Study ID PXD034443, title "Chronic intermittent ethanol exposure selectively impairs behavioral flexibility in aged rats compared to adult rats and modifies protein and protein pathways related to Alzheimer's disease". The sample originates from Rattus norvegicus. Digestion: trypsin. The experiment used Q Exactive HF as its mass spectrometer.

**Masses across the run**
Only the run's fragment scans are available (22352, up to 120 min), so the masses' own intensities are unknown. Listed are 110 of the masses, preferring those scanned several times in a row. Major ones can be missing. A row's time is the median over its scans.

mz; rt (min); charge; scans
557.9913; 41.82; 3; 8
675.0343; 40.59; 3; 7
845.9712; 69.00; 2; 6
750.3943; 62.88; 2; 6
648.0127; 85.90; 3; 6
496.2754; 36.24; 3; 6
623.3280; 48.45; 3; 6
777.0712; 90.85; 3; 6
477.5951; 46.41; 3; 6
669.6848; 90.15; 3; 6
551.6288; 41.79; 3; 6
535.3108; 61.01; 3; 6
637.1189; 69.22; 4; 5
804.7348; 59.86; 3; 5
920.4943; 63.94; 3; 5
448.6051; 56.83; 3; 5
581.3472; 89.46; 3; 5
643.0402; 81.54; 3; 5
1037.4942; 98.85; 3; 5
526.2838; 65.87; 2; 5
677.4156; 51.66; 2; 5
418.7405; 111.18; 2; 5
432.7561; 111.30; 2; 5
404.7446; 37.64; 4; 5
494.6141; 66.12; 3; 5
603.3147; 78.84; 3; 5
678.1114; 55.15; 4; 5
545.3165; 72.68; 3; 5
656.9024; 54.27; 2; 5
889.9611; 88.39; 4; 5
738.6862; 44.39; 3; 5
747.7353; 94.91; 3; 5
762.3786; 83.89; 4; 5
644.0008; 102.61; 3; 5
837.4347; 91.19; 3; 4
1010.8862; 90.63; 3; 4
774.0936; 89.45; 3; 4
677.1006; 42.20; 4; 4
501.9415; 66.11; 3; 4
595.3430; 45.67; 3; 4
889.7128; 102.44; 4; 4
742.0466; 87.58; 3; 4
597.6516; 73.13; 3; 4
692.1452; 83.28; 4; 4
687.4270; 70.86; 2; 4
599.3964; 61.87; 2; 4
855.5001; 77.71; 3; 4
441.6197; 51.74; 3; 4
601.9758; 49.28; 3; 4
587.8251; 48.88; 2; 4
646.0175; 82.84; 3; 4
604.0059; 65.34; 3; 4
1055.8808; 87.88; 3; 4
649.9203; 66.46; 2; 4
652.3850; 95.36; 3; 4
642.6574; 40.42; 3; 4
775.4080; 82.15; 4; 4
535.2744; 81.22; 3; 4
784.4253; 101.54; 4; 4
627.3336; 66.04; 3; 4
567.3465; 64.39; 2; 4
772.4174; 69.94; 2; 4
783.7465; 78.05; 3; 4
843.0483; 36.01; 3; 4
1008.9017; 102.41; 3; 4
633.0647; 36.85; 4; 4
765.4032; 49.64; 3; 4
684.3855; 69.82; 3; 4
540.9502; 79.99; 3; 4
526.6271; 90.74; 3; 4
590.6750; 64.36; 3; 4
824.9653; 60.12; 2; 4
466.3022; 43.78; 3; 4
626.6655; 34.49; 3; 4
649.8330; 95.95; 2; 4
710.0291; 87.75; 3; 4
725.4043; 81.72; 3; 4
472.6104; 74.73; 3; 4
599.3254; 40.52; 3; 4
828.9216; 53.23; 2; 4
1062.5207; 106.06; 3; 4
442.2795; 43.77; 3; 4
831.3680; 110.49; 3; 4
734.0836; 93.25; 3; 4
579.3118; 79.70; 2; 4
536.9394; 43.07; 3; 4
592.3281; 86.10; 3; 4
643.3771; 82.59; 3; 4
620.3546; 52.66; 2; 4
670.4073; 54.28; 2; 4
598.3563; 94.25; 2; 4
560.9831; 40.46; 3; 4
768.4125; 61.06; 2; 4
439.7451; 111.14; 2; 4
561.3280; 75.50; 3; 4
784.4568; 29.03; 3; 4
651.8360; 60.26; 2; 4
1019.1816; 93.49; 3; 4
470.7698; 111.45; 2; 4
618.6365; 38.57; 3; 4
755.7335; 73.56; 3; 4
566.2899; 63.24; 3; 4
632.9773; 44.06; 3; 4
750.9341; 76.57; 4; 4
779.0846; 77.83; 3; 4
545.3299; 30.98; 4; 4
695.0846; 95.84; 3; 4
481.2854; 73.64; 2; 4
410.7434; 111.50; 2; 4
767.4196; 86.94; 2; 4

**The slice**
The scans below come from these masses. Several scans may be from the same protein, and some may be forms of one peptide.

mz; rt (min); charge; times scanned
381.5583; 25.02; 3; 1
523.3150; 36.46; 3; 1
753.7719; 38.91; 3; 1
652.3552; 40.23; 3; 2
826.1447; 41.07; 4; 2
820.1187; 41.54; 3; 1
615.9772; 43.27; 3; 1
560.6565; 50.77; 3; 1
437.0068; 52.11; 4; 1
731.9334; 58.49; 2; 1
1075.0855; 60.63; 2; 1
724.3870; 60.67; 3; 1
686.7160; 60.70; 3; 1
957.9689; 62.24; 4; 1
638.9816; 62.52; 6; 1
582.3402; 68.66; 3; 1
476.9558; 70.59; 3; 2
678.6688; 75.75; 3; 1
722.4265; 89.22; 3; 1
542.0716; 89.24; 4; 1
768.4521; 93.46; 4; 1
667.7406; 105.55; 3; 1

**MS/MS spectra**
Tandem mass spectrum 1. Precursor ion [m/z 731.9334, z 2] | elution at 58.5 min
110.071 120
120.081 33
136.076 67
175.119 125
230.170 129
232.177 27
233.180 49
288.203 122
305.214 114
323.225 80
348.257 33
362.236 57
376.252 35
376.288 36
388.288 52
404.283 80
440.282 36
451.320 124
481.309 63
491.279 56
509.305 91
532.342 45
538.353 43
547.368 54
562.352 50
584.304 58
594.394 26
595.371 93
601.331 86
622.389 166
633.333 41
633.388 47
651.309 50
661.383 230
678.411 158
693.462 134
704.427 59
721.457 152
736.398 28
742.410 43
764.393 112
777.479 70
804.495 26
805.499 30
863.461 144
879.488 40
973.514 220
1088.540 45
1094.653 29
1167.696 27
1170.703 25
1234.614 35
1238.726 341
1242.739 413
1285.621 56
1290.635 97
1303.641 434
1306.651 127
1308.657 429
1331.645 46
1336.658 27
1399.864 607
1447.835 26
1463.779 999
Possible identities:
1. (+304.21)-GFLVM(+15.99)GSK(+304.21) | fairly confident, 90%
Protein: Band 4.1-like protein 1 (Epb41l1, Q9WTP0)
Identified fragments: {"622.389": "b3", "678.411": "y4-CH4SO", "721.457": "b4", "693.462": "a4", "451.320": "y1", "305.214": "cleaved tag", "595.371": "y3", "509.305": "b2", "777.479": "y5-CH4SO", "481.309": "a2", "362.236": "b1", "538.353": "y2", "742.410": "y4", "120.081": "immonium F", "594.394": "a3", "804.495": "b5-CH4SO"}

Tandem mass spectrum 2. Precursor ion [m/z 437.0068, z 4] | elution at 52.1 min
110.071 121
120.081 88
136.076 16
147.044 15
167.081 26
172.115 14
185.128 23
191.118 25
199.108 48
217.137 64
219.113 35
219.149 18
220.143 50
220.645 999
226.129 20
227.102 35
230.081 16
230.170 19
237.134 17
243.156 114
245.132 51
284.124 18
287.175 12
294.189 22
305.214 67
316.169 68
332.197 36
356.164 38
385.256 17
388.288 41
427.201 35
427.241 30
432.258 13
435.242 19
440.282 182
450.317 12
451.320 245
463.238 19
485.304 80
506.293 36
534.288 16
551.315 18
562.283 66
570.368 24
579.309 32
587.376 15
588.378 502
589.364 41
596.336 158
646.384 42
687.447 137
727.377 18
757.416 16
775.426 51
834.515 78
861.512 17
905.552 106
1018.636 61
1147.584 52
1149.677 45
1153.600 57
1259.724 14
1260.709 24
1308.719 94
Possible identities:
1. (+304.21)-YQMLAFVHK(+304.21) | confident, 99%
Protein: ARF GTPase-activating protein GIT1 (Git1, Q9Z272)
Identified fragments: {"588.378": "y2", "451.320": "y1", "440.282": "a1", "596.336": "b2", "687.447": "y3", "110.071": "immonium H", "905.552": "y5", "120.081": "immonium F", "834.515": "y4", "316.169": "internal MLA", "305.214": "cleaved tag", "217.137": "internal ML-CO", "1018.636": "y6", "245.132": "internal ML", "1149.677": "y7", "332.197": "internal LAF", "219.113": "internal AF", "579.309": "b2-NH3", "191.118": "internal AF-CO", "570.368": "y2-H2O", "1260.709": "y8-NH3", "185.128": "internal LA", "463.238": "internal MLAF", "727.377": "b3", "237.134": "internal VH", "136.076": "immonium Y"}

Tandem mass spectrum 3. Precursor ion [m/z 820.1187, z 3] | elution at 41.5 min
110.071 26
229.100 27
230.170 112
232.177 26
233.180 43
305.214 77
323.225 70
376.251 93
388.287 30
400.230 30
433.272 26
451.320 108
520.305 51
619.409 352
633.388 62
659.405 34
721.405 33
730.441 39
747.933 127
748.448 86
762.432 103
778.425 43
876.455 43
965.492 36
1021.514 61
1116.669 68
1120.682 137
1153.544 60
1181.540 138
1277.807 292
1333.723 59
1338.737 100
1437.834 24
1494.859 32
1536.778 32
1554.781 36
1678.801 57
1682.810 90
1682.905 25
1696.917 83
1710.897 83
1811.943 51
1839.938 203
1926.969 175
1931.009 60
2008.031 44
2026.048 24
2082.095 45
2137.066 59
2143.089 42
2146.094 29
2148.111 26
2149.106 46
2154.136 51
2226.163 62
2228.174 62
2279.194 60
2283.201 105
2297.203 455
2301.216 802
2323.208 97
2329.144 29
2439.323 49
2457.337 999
Possible identities:
1. (+304.21)-AGSLESDGC(+57.02)PK(+304.21)EPAK(+304.21) | confident, 99%
Protein: Methyl-CpG-binding protein 2 (Mecp2, Q00566)
Identified fragments: {"619.409": "y3", "1277.807": "y6", "1839.938": "b12", "1181.540": "b9", "747.933": "y8 2+", "451.320": "y1", "762.432": "b5", "376.251": "b1", "748.448": "y4", "1696.917": "y10", "1710.897": "b11", "305.214": "cleaved tag", "633.388": "b4", "1021.514": "b8", "1153.544": "a9", "1811.943": "a12", "520.305": "b3", "2008.031": "b14", "730.441": "y4-H2O", "659.405": "internal PK(+304.21)E", "1494.859": "y8", "433.272": "b2", "1682.905": "a11", "1437.834": "y7"}

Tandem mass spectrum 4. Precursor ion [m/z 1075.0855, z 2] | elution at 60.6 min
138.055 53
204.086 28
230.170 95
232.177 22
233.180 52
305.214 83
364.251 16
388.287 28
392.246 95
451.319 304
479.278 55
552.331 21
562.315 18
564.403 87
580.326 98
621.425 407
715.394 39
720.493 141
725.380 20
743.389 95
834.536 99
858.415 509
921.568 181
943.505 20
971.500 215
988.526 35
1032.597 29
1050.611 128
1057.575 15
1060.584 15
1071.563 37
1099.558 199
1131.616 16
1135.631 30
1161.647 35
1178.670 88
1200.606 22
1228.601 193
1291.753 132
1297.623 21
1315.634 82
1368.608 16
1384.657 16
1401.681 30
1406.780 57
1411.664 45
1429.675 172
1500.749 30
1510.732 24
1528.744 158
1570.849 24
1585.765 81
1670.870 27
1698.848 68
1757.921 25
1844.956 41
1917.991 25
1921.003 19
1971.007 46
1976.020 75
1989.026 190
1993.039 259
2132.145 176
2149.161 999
Possible identities:
1. (+304.21)-SSTYDLQESNVGLK(+304.21) | confident, 99%
Protein: Septin (Septin6, A0A8I6AA08)
Identified fragments: {"2149.161": "precursor", "858.415": "b5", "621.425": "y3", "451.319": "y1", "971.500": "b6", "1099.558": "b7", "1228.601": "b8", "921.568": "y6", "1429.675": "b10", "1528.744": "b11", "720.493": "y4", "1291.753": "y9", "1050.611": "y7", "834.536": "y5", "580.326": "b3", "392.246": "b1", "743.389": "b4", "1178.670": "y8", "564.403": "y2", "305.214": "cleaved tag", "1315.634": "b9", "1585.765": "b12", "1698.848": "b13", "1406.780": "y10", "479.278": "b2", "1411.664": "b10-H2O", "715.394": "a4", "1071.563": "a7", "1161.647": "y8-NH3", "1401.681": "a10", "1500.749": "a11", "1032.597": "y7-H2O", "1757.921": "y13", "1510.732": "b11-H2O", "1200.606": "a8", "1297.623": "b9-H2O", "552.331": "a3", "943.505": "a6", "725.380": "b4-H2O", "562.315": "b3-H2O", "364.251": "a1"}

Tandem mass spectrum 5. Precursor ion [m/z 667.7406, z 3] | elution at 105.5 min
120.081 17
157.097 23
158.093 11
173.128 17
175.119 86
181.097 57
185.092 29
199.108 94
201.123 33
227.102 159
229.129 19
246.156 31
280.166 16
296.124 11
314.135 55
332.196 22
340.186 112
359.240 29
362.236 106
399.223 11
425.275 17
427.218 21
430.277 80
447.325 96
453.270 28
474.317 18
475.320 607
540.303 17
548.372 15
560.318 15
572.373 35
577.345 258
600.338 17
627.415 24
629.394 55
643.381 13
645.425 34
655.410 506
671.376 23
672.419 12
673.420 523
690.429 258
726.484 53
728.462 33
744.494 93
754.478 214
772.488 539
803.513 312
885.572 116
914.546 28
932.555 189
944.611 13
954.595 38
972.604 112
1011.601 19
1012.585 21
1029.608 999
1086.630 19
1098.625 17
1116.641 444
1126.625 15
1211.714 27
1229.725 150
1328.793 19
Possible identities:
1. (+304.21)-GIPTVLSPELLFALAR | confident, 99%
Protein: Fucose mutarotase (RGD1311186_predicted, A6HXF9)
Identified fragments: {"1029.608": "y9", "475.320": "b2", "772.488": "b5", "673.420": "b4", "655.410": "b4-H2O", "1116.641": "y10", "803.513": "y7", "577.345": "y5", "690.429": "y6", "754.478": "b5-H2O", "932.555": "y8", "227.102": "internal PE", "1229.725": "y11", "885.572": "b6", "340.186": "internal PEL", "972.604": "b7", "362.236": "b1", "447.325": "a2", "199.108": "internal PT", "744.494": "a5", "175.119": "y1", "430.277": "y4", "181.097": "internal PT-H2O", "314.135": "internal SPE", "954.595": "b7-H2O", "572.373": "b3", "645.425": "a4", "201.123": "internal TV", "246.156": "y2", "359.240": "y3", "185.092": "internal SP", "453.270": "internal PELL", "914.546": "y8-H2O", "1211.714": "y11-H2O", "157.097": "internal SP-CO", "671.376": "internal PELLFA", "332.196": "internal LFA", "1012.585": "y9-NH3", "427.218": "internal LSPE", "229.129": "y2-NH3", "1011.601": "y9-H2O", "1328.793": "y12", "120.081": "immonium F", "1098.625": "y10-H2O", "173.128": "internal TV-CO", "600.338": "internal PELLF", "560.318": "y5-NH3", "944.611": "a7", "158.093": "y1-NH3", "296.124": "internal SPE-H2O"}

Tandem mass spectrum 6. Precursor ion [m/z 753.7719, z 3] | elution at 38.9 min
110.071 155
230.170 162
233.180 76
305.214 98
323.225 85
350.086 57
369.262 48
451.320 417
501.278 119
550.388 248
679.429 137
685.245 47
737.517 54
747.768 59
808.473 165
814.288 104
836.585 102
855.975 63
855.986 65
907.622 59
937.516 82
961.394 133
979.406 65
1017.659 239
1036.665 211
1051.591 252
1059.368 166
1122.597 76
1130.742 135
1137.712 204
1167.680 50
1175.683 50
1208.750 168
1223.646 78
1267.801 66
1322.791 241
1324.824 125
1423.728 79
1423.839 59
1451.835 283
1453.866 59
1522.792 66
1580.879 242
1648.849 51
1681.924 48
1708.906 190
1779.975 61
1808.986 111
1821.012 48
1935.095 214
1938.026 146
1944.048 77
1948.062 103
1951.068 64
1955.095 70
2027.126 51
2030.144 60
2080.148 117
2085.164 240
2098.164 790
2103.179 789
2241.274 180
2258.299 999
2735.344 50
Possible identities:
1. (+304.21)-K(+304.21)VAETANEEEVK(+304.21) | confident, 99%
Protein: ATP-binding cassette sub-family E member 1 (Abce1, A6IYH8)
Identified fragments: {"451.320": "y1", "1451.835": "b8", "550.388": "y2", "1580.879": "b9", "1322.791": "b7", "1036.665": "b4", "1137.712": "b5", "1208.750": "b6", "808.473": "y4", "679.429": "y3", "1808.986": "b11", "836.585": "b2", "305.214": "cleaved tag", "937.516": "y5", "1423.728": "y10", "1223.646": "y8", "1122.597": "y7", "1522.792": "y11", "747.768": "precursor-H2O 3+", "1423.839": "a8", "907.622": "b3", "737.517": "b1", "369.262": "b1 2+"}

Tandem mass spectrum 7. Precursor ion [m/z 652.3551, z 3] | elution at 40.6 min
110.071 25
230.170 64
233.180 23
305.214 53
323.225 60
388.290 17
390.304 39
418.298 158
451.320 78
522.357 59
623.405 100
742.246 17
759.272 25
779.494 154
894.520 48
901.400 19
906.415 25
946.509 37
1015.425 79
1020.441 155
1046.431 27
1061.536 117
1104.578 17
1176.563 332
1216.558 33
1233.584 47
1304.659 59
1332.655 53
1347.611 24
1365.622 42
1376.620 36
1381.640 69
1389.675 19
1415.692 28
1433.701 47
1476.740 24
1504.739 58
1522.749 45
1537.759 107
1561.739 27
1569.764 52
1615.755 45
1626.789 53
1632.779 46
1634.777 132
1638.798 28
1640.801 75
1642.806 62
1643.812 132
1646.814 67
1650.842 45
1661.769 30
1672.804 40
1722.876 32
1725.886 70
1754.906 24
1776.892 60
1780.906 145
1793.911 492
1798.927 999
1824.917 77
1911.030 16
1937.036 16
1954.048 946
Possible identities:
1. (+304.21)-LPC(+57.02)RDDDGVTAK(+304.21) | confident, 99%
Protein: ARF GTPase-activating protein GIT1 (Git1, Q9Z272)
Identified fragments: {"1176.563": "b7", "418.298": "b1", "779.494": "y5", "1061.536": "b6", "1537.759": "y11", "623.405": "y3", "451.320": "y1", "522.357": "y2", "1304.659": "a9", "1504.739": "b11", "305.214": "cleaved tag", "1332.655": "b9", "894.520": "y6", "1233.584": "b8", "1433.701": "b10", "390.304": "a1", "946.509": "b5", "1216.558": "b8-NH3", "1415.692": "b10-H2O", "759.272": "internal PC(+57.02)RDDD", "1476.740": "a11"}

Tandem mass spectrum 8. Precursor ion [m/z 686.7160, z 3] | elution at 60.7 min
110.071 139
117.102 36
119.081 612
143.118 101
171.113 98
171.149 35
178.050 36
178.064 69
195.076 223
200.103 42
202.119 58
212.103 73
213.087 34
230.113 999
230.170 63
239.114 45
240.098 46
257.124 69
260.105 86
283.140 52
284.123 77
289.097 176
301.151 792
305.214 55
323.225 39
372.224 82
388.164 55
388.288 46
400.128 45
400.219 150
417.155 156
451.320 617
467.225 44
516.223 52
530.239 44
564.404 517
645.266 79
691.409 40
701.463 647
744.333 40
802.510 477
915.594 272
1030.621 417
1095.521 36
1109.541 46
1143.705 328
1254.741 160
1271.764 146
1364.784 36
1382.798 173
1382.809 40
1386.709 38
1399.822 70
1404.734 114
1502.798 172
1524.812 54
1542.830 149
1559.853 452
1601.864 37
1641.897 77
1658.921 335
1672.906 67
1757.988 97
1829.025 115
Possible identities:
1. TQAVVC(+57.02)QQLDLTHLK(+304.21) | confident, 99%
Protein: ATP-binding cassette sub-family E member 1 (Abce1, A6IYH8)
Identified fragments: {"230.113": "b2", "301.151": "b3", "701.463": "y3", "451.320": "y1", "564.404": "y2", "802.510": "y4", "1559.853": "y10", "1030.621": "y6", "1658.921": "y11", "1143.705": "y7", "915.594": "y5", "289.097": "internal C(+57.02)Q", "1382.798": "y9-NH3", "1254.741": "y8-NH3", "417.155": "internal C(+57.02)QQ", "400.219": "b4", "1542.830": "y10-NH3", "1271.764": "y8", "110.071": "immonium H", "1829.025": "y13", "143.118": "internal AV-CO", "171.113": "internal AV", "1757.988": "y12", "260.105": "internal VC(+57.02)", "372.224": "a4", "284.123": "b3-NH3", "1641.897": "y11-NH3", "212.103": "b2-H2O", "1399.822": "y9", "257.124": "internal QQ", "202.119": "a2", "388.164": "internal VC(+57.02)Q", "305.214": "cleaved tag", "283.140": "b3-H2O", "516.223": "internal VC(+57.02)QQ", "239.114": "internal TH", "530.239": "internal C(+57.02)QQL", "467.225": "internal DLTH", "200.103": "internal QA", "691.409": "y9-H2O 2+", "213.087": "b2-NH3"}

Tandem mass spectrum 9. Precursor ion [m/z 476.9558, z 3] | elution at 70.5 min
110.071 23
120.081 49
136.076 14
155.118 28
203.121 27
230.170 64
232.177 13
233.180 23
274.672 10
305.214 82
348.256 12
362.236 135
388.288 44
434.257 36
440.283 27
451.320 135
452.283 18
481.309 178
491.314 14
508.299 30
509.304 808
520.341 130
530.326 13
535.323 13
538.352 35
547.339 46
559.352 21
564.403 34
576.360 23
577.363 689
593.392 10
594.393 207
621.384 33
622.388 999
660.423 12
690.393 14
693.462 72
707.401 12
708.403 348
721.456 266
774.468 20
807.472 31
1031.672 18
Compared with scan 1, this peptide measures about 34.01 Da lighter. Shared peaks include scan 1's b1, b2, b3, b4 and y1. Moved by the same mass: scan 1's y4 to 708.403.
Possible identities:
1. (+304.21)-GFLVMGS(-18.01)K(+304.21) | fairly confident, 90%
Protein: Band 4.1-like protein 1 (Epb41l1, Q9WTP0)
Identified fragments: {"622.388": "b3", "509.304": "b2", "577.363": "y3", "708.403": "y4", "721.456": "b4", "594.393": "a3", "481.309": "a2", "362.236": "b1", "451.320": "y1", "520.341": "y2", "305.214": "cleaved tag", "693.462": "a4", "120.081": "immonium F", "807.472": "y5", "559.352": "y3-H2O", "690.393": "y4-H2O"}

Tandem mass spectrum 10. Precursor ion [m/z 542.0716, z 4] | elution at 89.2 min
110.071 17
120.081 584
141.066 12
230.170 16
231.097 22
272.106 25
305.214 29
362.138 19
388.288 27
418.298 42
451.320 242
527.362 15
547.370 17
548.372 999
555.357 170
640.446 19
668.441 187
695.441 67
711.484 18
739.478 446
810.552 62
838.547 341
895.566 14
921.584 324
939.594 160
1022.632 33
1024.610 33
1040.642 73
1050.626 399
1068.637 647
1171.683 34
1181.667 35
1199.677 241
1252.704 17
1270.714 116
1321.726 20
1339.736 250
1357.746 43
Possible identities:
1. (+304.21)-IHLAVTEMASLFPK(+304.21) | confident, 99%
Protein: ARF GTPase-activating protein GIT1 (Git1, Q9Z272)
Identified fragments: {"548.372": "y2", "1068.637": "b7", "120.081": "immonium F", "739.478": "b4", "1050.626": "b7-H2O", "838.547": "b5", "921.584": "b6-H2O", "1339.736": "b10-H2O", "451.320": "y1", "1199.677": "b8", "668.441": "b3", "555.357": "b2", "939.594": "b6", "1270.714": "b9", "1040.642": "a7", "695.441": "y3", "810.552": "a5", "1357.746": "b10", "418.298": "b1", "1181.667": "b8-H2O", "1171.683": "a8", "305.214": "cleaved tag", "231.097": "internal TE", "640.446": "a3", "362.138": "internal TEM", "711.484": "a4", "110.071": "immonium H", "1252.704": "b9-H2O", "527.362": "a2"}

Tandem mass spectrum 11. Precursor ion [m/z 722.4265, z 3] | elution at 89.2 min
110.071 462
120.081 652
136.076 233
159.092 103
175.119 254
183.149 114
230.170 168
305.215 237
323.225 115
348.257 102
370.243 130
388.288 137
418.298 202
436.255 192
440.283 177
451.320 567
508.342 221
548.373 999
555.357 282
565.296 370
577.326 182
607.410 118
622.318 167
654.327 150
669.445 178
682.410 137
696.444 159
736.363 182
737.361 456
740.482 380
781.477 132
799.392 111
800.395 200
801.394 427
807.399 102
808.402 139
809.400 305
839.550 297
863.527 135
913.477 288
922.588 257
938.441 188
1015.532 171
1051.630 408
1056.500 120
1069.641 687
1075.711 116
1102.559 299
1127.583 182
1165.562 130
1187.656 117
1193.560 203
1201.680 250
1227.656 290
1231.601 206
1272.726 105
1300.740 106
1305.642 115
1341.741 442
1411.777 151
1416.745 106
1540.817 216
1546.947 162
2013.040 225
Same neutral mass as scan 10, in a different charge state and at about the same time. Shared peaks include scan 10's b1, b2, y1 and y2.
Possible identities:
1. (+304.21)-IHLAVTEMASLFPK(+304.21) | fairly confident, 90%
Protein: ARF GTPase-activating protein GIT1 (Git1, Q9Z272)
Identified fragments: {"548.373": "y2", "120.081": "immonium F", "451.320": "y1", "110.071": "immonium H", "555.357": "b2", "305.215": "cleaved tag", "418.298": "b1", "370.243": "b4 2+"}
Probable co-eluting peptide: (+304.21)-MEGNAEESTLFC(+57.02)FAVR (3+, m/z 722.35): y1 175.119, b2 565.296, b3 622.318, b4 736.363, y6 799.392, b5 807.399

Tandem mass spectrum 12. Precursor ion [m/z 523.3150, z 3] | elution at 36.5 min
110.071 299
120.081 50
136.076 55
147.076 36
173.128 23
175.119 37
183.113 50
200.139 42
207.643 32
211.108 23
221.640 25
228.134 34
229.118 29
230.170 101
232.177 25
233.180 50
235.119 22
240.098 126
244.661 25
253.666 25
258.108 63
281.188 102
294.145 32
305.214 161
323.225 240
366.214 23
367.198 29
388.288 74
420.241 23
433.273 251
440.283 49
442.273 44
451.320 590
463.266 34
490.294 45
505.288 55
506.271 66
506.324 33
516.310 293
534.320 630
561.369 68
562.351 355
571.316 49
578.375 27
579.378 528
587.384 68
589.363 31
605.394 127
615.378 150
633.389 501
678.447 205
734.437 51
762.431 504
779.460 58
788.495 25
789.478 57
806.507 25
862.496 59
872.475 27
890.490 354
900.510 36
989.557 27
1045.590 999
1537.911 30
Possible identities:
1. (+304.21)-QTVEQVQK(+304.21) | confident, 99%
Protein: PHD finger protein 24 (Phf24, A0A8I6GMB9)
Identified fragments: {"534.320": "b2", "451.320": "y1", "579.378": "y2", "762.431": "b4", "633.389": "b3", "562.351": "y2-NH3", "890.490": "b5", "516.310": "b2-H2O", "433.273": "b1", "678.447": "y3", "305.214": "cleaved tag", "615.378": "b3-H2O", "605.394": "a3", "240.098": "internal EQ-H2O", "561.369": "y2-H2O", "258.108": "internal EQ", "862.496": "a5", "789.478": "y4-NH3", "734.437": "a4", "200.139": "internal QV-CO", "228.134": "internal QV", "506.324": "a2", "229.118": "internal VE", "872.475": "b5-H2O", "989.557": "b6", "788.495": "y4-H2O", "806.507": "y4", "211.108": "internal VE-H2O"}

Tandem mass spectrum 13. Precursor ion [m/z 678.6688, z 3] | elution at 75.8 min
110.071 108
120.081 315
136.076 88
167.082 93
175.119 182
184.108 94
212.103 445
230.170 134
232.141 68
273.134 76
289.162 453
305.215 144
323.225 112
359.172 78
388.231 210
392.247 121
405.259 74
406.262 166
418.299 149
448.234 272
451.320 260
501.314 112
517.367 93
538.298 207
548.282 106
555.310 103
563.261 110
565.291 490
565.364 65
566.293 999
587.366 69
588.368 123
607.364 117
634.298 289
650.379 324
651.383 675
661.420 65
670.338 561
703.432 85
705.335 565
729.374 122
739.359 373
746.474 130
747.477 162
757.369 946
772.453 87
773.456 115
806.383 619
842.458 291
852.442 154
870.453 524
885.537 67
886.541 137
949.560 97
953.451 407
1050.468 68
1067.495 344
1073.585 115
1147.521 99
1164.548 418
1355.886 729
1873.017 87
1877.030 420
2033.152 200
Possible identities:
1. (+304.21)-SYDSLPNFTAADC(+57.02)LR | confident, 99%
Protein: Fam91a1 protein (Fam91a1, B2RYP3)
Identified fragments: {"757.369": "b4", "806.383": "y7", "705.335": "y6", "670.338": "b3", "870.453": "b5", "212.103": "internal PN", "1164.548": "y10", "953.451": "y8", "739.359": "b4-H2O", "1067.495": "y9", "120.081": "immonium F", "842.458": "a5", "634.298": "y5", "448.234": "y3", "175.119": "y1", "852.442": "b5-H2O", "305.215": "cleaved tag", "729.374": "a4", "392.247": "b1", "563.261": "y4", "555.310": "b2", "1147.521": "y10-NH3", "184.108": "internal PN-CO", "136.076": "immonium Y", "359.172": "internal PNF", "1050.468": "y9-NH3"}

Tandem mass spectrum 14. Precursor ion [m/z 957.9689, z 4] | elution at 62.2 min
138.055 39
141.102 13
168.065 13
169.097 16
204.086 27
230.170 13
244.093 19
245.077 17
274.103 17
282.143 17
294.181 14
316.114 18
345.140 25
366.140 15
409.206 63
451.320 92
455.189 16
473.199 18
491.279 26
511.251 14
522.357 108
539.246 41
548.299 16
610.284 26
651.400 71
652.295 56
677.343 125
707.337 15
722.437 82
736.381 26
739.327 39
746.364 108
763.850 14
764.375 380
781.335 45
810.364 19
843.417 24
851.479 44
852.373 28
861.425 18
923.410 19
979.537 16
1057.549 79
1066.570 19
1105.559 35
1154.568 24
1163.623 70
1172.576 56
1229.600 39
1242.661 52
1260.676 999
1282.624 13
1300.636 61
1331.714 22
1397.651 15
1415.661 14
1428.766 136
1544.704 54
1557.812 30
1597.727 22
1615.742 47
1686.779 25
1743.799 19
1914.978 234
Possible identities:
1. (+304.21)-GEGESPPVN(+0.98)GADEAAGATGDAIEPAPPSQEAEAK(+304.21) | confident, 99%
Protein: MARCKS-related protein (Marcksl1, Q9EPH2)
Identified fragments: {"1260.676": "y9", "764.375": "b5", "1428.766": "y11", "677.343": "b4", "522.357": "y2", "746.364": "b5-H2O", "451.320": "y1", "722.437": "y4", "1057.549": "b8", "651.400": "y3", "1163.623": "y8", "409.206": "internal PPVN(+0.98)", "1300.636": "b11", "1172.576": "b9", "1544.704": "b13", "1242.661": "y9-H2O", "1615.742": "b14", "851.479": "y5", "539.246": "internal PPSQE", "1229.600": "b10", "1557.812": "y12", "491.279": "b2", "736.381": "a5", "610.284": "internal PPSQEA", "345.140": "internal SQE", "1686.779": "b15", "1154.568": "b9-H2O", "843.417": "b6-H2O", "1331.714": "y10", "1597.727": "b14-H2O", "1743.799": "b16", "1066.570": "y7", "244.093": "internal N(+0.98)GA", "316.114": "internal EGE", "861.425": "b6", "245.077": "internal DE", "274.103": "internal GES", "282.143": "internal SPP", "169.097": "internal PA", "979.537": "y6", "548.299": "b3", "1397.651": "b12-H2O", "294.181": "internal PPV", "1415.661": "b12", "141.102": "internal PA-CO", "1282.624": "b11-H2O"}

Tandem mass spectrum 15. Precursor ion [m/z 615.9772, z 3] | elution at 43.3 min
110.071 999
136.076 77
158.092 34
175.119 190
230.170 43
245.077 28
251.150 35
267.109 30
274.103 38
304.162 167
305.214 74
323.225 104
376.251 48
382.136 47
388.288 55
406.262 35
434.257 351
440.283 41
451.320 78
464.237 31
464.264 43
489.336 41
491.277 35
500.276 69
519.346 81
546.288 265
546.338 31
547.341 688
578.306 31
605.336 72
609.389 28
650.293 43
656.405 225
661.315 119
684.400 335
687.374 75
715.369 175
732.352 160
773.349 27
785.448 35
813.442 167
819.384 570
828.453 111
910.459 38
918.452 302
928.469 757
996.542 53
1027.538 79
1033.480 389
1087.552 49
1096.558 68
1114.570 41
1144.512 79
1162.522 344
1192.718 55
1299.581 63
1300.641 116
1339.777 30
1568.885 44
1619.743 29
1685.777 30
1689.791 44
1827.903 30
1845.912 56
Possible identities:
1. (+304.21)-ELHEDVSADLEER | confident, 99%
Protein: Gem-associated protein 5 (Gemin5, D3ZGD0)
Identified fragments: {"110.071": "immonium H", "928.469": "b5", "547.341": "b2", "819.384": "y7", "1033.480": "y9", "434.257": "b1", "1162.522": "y10", "684.400": "b3", "918.452": "y8", "546.288": "y4", "656.405": "a3", "175.119": "y1", "813.442": "b4", "304.162": "y2", "732.352": "y6", "661.315": "y5", "1300.641": "b9", "519.346": "a2", "1144.512": "y10-H2O", "1027.538": "b6", "305.214": "cleaved tag", "1096.558": "b7-H2O", "1299.581": "y11", "1845.912": "precursor", "382.136": "internal HED", "650.293": "y11 2+", "1114.570": "b7", "274.103": "internal SAD", "910.459": "b5-H2O", "251.150": "internal LH", "785.448": "a4", "406.262": "a1", "158.092": "y1-NH3", "267.109": "internal HE", "245.077": "internal ED"}

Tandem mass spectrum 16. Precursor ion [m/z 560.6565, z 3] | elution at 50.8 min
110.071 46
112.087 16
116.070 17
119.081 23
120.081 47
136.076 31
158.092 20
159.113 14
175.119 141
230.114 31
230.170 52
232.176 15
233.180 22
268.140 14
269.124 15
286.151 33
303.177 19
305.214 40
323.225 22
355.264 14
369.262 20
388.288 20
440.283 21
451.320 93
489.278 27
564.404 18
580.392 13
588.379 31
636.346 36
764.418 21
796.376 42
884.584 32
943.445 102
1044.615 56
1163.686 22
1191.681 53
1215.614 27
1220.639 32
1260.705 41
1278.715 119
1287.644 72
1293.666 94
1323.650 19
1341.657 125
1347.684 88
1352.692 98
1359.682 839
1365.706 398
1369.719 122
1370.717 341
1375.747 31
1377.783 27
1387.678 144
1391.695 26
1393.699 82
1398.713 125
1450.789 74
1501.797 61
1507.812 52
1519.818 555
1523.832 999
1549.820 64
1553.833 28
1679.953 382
Possible identities:
1. (+304.21)-K(+304.21)FC(+57.02)FSVQR | fairly confident, 90%
Protein: CD99 antigen-like protein 2 (Cd99l2, Q8R1R5)
Identified fragments: {"1679.953": "precursor", "175.119": "y1", "1278.715": "b5", "943.445": "y7", "1044.615": "b3", "1191.681": "b4", "120.081": "immonium F", "796.376": "y6", "1260.705": "b5-H2O", "305.214": "cleaved tag", "636.346": "y5", "286.151": "y2-NH3", "884.584": "b2", "489.278": "y4", "1377.783": "b6", "1163.686": "a4", "158.092": "y1-NH3", "369.262": "b1 2+", "303.177": "y2", "112.087": "immonium R-NH3"}

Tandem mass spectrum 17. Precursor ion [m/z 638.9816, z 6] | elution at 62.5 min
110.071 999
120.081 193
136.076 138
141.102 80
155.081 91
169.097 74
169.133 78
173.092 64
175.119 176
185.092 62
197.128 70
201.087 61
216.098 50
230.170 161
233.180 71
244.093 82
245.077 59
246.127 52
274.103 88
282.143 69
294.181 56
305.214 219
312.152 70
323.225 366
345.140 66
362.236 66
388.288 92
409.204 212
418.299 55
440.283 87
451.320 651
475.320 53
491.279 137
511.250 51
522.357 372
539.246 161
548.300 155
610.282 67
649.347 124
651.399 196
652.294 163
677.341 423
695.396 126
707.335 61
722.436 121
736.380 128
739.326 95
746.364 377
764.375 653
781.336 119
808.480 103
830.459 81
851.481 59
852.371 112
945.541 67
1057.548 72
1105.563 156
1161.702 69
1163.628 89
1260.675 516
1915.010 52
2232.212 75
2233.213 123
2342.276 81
Same neutral mass as scan 14, in a different charge state and at about the same time. Recurring here: that scan's b8, y1, y2, y3, y4, y5, y8 and y9.
Possible identities:
1. (+304.21)-GEGESPPVN(+0.98)GADEAAGATGDAIEPAPPSQEAEAK(+304.21) | fairly confident, 90%
Protein: MARCKS-related protein (Marcksl1, Q9EPH2)
Identified fragments: {"764.375": "b5", "451.320": "y1", "1260.675": "y9", "677.341": "b4", "746.364": "b5-H2O", "522.357": "y2", "305.214": "cleaved tag", "651.399": "y3", "539.246": "internal PPSQE", "548.300": "b3", "491.279": "b2", "736.380": "a5", "649.347": "a4", "722.436": "y4", "1163.628": "y8", "274.103": "internal GES", "244.093": "internal N(+0.98)GA", "1057.548": "b8", "282.143": "internal SPP", "610.282": "internal PPSQEA", "345.140": "internal SQE", "362.236": "b1", "851.481": "y5", "294.181": "internal PPV"}

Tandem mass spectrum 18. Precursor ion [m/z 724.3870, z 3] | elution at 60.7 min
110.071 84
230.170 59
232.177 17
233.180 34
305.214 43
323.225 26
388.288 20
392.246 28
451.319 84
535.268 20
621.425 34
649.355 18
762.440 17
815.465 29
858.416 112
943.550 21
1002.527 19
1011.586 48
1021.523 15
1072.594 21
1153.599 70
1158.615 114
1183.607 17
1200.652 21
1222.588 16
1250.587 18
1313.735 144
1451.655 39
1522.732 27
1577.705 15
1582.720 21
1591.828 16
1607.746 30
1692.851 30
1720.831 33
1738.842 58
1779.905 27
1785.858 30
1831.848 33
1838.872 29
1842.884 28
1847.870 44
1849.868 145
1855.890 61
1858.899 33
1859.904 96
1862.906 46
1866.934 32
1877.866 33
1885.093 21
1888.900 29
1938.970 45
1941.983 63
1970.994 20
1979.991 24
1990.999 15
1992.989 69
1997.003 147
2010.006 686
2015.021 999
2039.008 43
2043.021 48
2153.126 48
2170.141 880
Possible identities:
1. (+304.21)-SSTYDLQESNVGLK(+304.21) with a sodium ion in place of a proton (+21.982 Da); the site is not settled | tentative, 40%
Protein: Septin (Septin6, A0A8I6AA08), if the peptide is right
Identified fragments: {"1313.735": "y9", "858.416": "b5", "451.319": "y1", "305.214": "cleaved tag", "1451.655": "b10", "621.425": "y3", "1720.831": "b13", "1607.746": "b12", "392.246": "b1", "1779.905": "y13", "1200.652": "y8", "1072.594": "y7", "1250.587": "b8", "1591.828": "y11", "1222.588": "a8"}

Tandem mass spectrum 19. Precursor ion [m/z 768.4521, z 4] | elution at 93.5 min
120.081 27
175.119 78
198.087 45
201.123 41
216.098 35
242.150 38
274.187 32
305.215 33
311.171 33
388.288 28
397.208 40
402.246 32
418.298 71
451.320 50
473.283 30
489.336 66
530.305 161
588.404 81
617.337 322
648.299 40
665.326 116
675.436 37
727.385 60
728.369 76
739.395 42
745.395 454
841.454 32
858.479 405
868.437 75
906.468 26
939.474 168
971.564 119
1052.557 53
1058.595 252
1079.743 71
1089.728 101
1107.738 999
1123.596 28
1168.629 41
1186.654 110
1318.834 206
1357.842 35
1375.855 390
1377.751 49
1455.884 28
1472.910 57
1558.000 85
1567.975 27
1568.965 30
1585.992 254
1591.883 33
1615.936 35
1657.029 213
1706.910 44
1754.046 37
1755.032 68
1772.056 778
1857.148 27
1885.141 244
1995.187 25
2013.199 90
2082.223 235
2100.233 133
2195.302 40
Possible identities:
1. (+304.21)-IAVSK(+304.21)PNGPLADLQSLLQSGAQVR | confident, 99%
Protein: 5'-3' exonuclease PLD3 (Pld3, Q5FVH2)
Identified fragments: {"1107.738": "b5", "1772.056": "b12", "745.395": "y7", "858.479": "y8", "1375.855": "b8", "617.337": "y6", "1585.992": "b10", "1058.595": "y10", "1885.141": "b13", "2082.223": "b15-H2O", "1657.029": "b11", "1318.834": "b7", "530.305": "y5", "2100.233": "b15", "971.564": "y9", "1186.654": "y11", "1089.728": "b5-H2O", "2013.199": "b14", "1558.000": "a10", "588.404": "b3", "175.119": "y1", "728.369": "y7-NH3", "1079.743": "a5", "418.298": "b1", "1755.032": "b12-NH3", "489.336": "b2", "727.385": "y7-H2O", "1472.910": "b9", "198.087": "internal QS-H2O", "201.123": "internal SL", "2195.302": "b16-H2O", "397.208": "internal PLAD", "242.150": "internal LQ", "1754.046": "b12-H2O", "675.436": "b4", "1357.842": "b8-H2O", "216.098": "internal QS", "305.215": "cleaved tag", "841.454": "y8-NH3", "274.187": "y2", "402.246": "y3", "473.283": "y4", "1568.965": "b10-NH3", "1455.884": "b9-NH3", "1857.148": "a13", "1567.975": "b10-H2O", "1995.187": "b14-H2O"}

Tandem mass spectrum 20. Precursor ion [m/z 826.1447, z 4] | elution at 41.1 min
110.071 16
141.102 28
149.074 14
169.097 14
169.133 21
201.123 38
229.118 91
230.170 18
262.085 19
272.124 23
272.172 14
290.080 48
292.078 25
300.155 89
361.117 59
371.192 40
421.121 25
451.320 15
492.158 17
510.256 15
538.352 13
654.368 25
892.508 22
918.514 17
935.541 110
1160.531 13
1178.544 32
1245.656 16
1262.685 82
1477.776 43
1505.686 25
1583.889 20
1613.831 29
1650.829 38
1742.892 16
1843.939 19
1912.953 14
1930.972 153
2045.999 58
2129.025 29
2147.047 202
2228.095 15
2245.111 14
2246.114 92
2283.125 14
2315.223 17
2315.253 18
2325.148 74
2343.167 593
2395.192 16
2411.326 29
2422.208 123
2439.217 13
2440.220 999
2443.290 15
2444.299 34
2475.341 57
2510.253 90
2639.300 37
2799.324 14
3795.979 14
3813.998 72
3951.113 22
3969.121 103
Possible identities:
1. VEAAMC(+57.02)EAPPVTDSTQHSQPTEPLAPERPR | confident, 99%
Protein: CD99 antigen-like protein 2 (Cd99l2, Q8R1R5)
Identified fragments: {"2440.220": "y22", "2343.167": "y21", "2147.047": "y19", "1930.972": "y17", "2422.208": "y22-H2O", "935.541": "y8", "2246.114": "y20", "229.118": "b2", "300.155": "b3", "1262.685": "y11", "2325.148": "y21-H2O", "361.117": "internal C(+57.02)EA", "2045.999": "y18", "290.080": "internal C(+57.02)E", "1477.776": "y13", "371.192": "b4", "201.123": "a2", "2129.025": "y19-H2O", "141.102": "internal AP-CO", "654.368": "y5", "292.078": "internal MC(+57.02)", "421.121": "internal MC(+57.02)E", "272.124": "internal EAA", "1843.939": "y16", "262.085": "internal C(+57.02)E-CO", "492.158": "internal AMC(+57.02)E", "918.514": "y8-NH3", "1742.892": "y15", "110.071": "immonium H", "1245.656": "y11-NH3", "510.256": "internal PPVTD", "2228.095": "y20-H2O", "272.172": "y2", "169.097": "internal AP", "1912.953": "y17-H2O"}

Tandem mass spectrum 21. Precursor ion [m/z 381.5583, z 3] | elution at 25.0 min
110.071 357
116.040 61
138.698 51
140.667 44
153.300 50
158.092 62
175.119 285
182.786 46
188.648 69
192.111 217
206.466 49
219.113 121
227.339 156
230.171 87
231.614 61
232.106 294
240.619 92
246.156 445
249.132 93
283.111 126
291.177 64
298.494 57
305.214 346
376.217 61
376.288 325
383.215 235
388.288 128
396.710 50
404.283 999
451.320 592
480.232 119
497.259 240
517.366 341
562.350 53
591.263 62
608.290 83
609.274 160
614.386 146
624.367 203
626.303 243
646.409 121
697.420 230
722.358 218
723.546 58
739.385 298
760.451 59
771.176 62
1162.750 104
Possible identities:
1. (+304.21)-VLENHAR | confident, 99%
Protein: Protein transport protein Sec31A (Sec31a, Q9Z2Q1)
Identified fragments: {"404.283": "b1", "246.156": "y2", "110.071": "immonium H", "305.214": "cleaved tag", "517.366": "b2", "376.288": "a1", "739.385": "y6", "175.119": "y1", "626.303": "y5", "497.259": "y4", "383.215": "y3", "722.358": "y6-NH3", "192.111": "y3 2+", "609.274": "y5-NH3", "646.409": "b3", "480.232": "y4-NH3", "249.132": "y4 2+", "240.619": "y4-NH3 2+", "608.290": "y5-H2O", "158.092": "y1-NH3", "760.451": "b4"}

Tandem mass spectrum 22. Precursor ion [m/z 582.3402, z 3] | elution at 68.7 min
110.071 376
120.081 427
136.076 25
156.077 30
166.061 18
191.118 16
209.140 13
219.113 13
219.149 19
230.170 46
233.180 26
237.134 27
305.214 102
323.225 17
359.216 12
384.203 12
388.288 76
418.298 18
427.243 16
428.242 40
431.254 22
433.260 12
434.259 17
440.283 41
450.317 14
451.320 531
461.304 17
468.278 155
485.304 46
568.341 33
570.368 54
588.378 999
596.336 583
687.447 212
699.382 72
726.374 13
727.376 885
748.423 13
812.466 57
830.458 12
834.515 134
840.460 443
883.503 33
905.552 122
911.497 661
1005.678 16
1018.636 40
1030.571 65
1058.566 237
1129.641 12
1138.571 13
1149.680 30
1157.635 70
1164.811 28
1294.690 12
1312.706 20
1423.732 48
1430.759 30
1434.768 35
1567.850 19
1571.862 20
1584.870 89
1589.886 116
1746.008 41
Same neutral mass as scan 2, at another charge, but 17 min later. Recurring here: that scan's b3, y1, y2, y3, y4, y5, y6 and y7.
Possible identities:
1. (+304.21)-YQMLAFVHK(+304.21) | confident, 99%
Protein: ARF GTPase-activating protein GIT1 (Git1, Q9Z272)
Identified fragments: {"588.378": "y2", "727.376": "b3", "911.497": "b5", "596.336": "b2", "451.320": "y1", "840.460": "b4", "120.081": "immonium F", "110.071": "immonium H", "1058.566": "b6", "687.447": "y3", "468.278": "b1", "834.515": "y4", "905.552": "y5", "305.214": "cleaved tag", "699.382": "a3", "1157.635": "b7", "1030.571": "a6", "812.466": "a4", "570.368": "y2-H2O", "440.283": "a1", "1018.636": "y6", "568.341": "a2", "883.503": "a5", "1149.680": "y7", "237.134": "internal VH", "136.076": "immonium Y", "191.118": "internal AF-CO", "209.140": "internal VH-CO", "219.113": "internal AF", "1129.641": "a7", "1294.690": "b8", "384.203": "internal FVH"}

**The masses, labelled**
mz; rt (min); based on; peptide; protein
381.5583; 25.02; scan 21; (+304.21)-VLENHAR; Sec31a
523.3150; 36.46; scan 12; (+304.21)-QTVEQVQK(+304.21); Phf24
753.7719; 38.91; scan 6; (+304.21)-K(+304.21)VAETANEEEVK(+304.21); Abce1
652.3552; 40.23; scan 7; (+304.21)-LPC(+57.02)RDDDGVTAK(+304.21); Git1
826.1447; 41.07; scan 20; VEAAMC(+57.02)EAPPVTDSTQHSQPTEPLAPERPR; Cd99l2
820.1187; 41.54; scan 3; (+304.21)-AGSLESDGC(+57.02)PK(+304.21)EPAK(+304.21); Mecp2
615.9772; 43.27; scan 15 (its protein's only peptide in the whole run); (+304.21)-ELHEDVSADLEER; Gemin5 (rests on one peptide)
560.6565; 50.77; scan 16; (+304.21)-K(+304.21)FC(+57.02)FSVQR; Cd99l2
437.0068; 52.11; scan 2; (+304.21)-YQMLAFVHK(+304.21); Git1
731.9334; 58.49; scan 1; (+304.21)-GFLVM(+15.99)GSK(+304.21); Epb41l1
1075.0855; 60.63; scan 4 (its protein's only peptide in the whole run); (+304.21)-SSTYDLQESNVGLK(+304.21); Septin6 (rests on one peptide)
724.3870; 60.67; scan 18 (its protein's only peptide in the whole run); (+304.21)-SSTYDLQESNVGLK(+304.21) + a sodium ion in place of a proton (+21.982 Da) (site open) (only a guess); Septin6, if the peptide is right (rests on one peptide)
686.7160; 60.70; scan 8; TQAVVC(+57.02)QQLDLTHLK(+304.21); Abce1
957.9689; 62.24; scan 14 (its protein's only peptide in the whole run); (+304.21)-GEGESPPVN(+0.98)GADEAAGATGDAIEPAPPSQEAEAK(+304.21); Marcksl1 (rests on one peptide)
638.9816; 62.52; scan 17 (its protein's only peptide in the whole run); (+304.21)-GEGESPPVN(+0.98)GADEAAGATGDAIEPAPPSQEAEAK(+304.21); Marcksl1 (rests on one peptide)
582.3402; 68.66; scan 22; (+304.21)-YQMLAFVHK(+304.21); Git1
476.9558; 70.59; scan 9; (+304.21)-GFLVMGS(-18.01)K(+304.21); Epb41l1
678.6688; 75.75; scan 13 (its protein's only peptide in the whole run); (+304.21)-SYDSLPNFTAADC(+57.02)LR; Fam91a1 (rests on one peptide)
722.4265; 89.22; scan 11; (+304.21)-IHLAVTEMASLFPK(+304.21); Git1
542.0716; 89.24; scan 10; (+304.21)-IHLAVTEMASLFPK(+304.21); Git1
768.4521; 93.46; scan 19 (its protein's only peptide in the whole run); (+304.21)-IAVSK(+304.21)PNGPLADLQSLLQSGAQVR; Pld3 (rests on one peptide)
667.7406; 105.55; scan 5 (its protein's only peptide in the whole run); (+304.21)-GIPTVLSPELLFALAR; Fucose mutarotase (A6HXF9) (rests on one peptide)

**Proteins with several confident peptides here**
- Scans 2, 7, 10, 11 and 22: 3 peptides of ARF GTPase-activating protein GIT1 (Git1, Q9Z272). These scans cover residues 111-131 and 687-700 of its 770 residues.
- Scans 6 and 8: 2 peptides of ATP-binding cassette sub-family E member 1 (Abce1, A6IYH8). These scans cover residues 196-210 and 332-343 of its 599 residues.
- Scans 16 and 20: 2 peptides of CD99 antigen-like protein 2 (Cd99l2, Q8R1R5). These scans cover residues 187-194 and 216-245 of its 246 residues.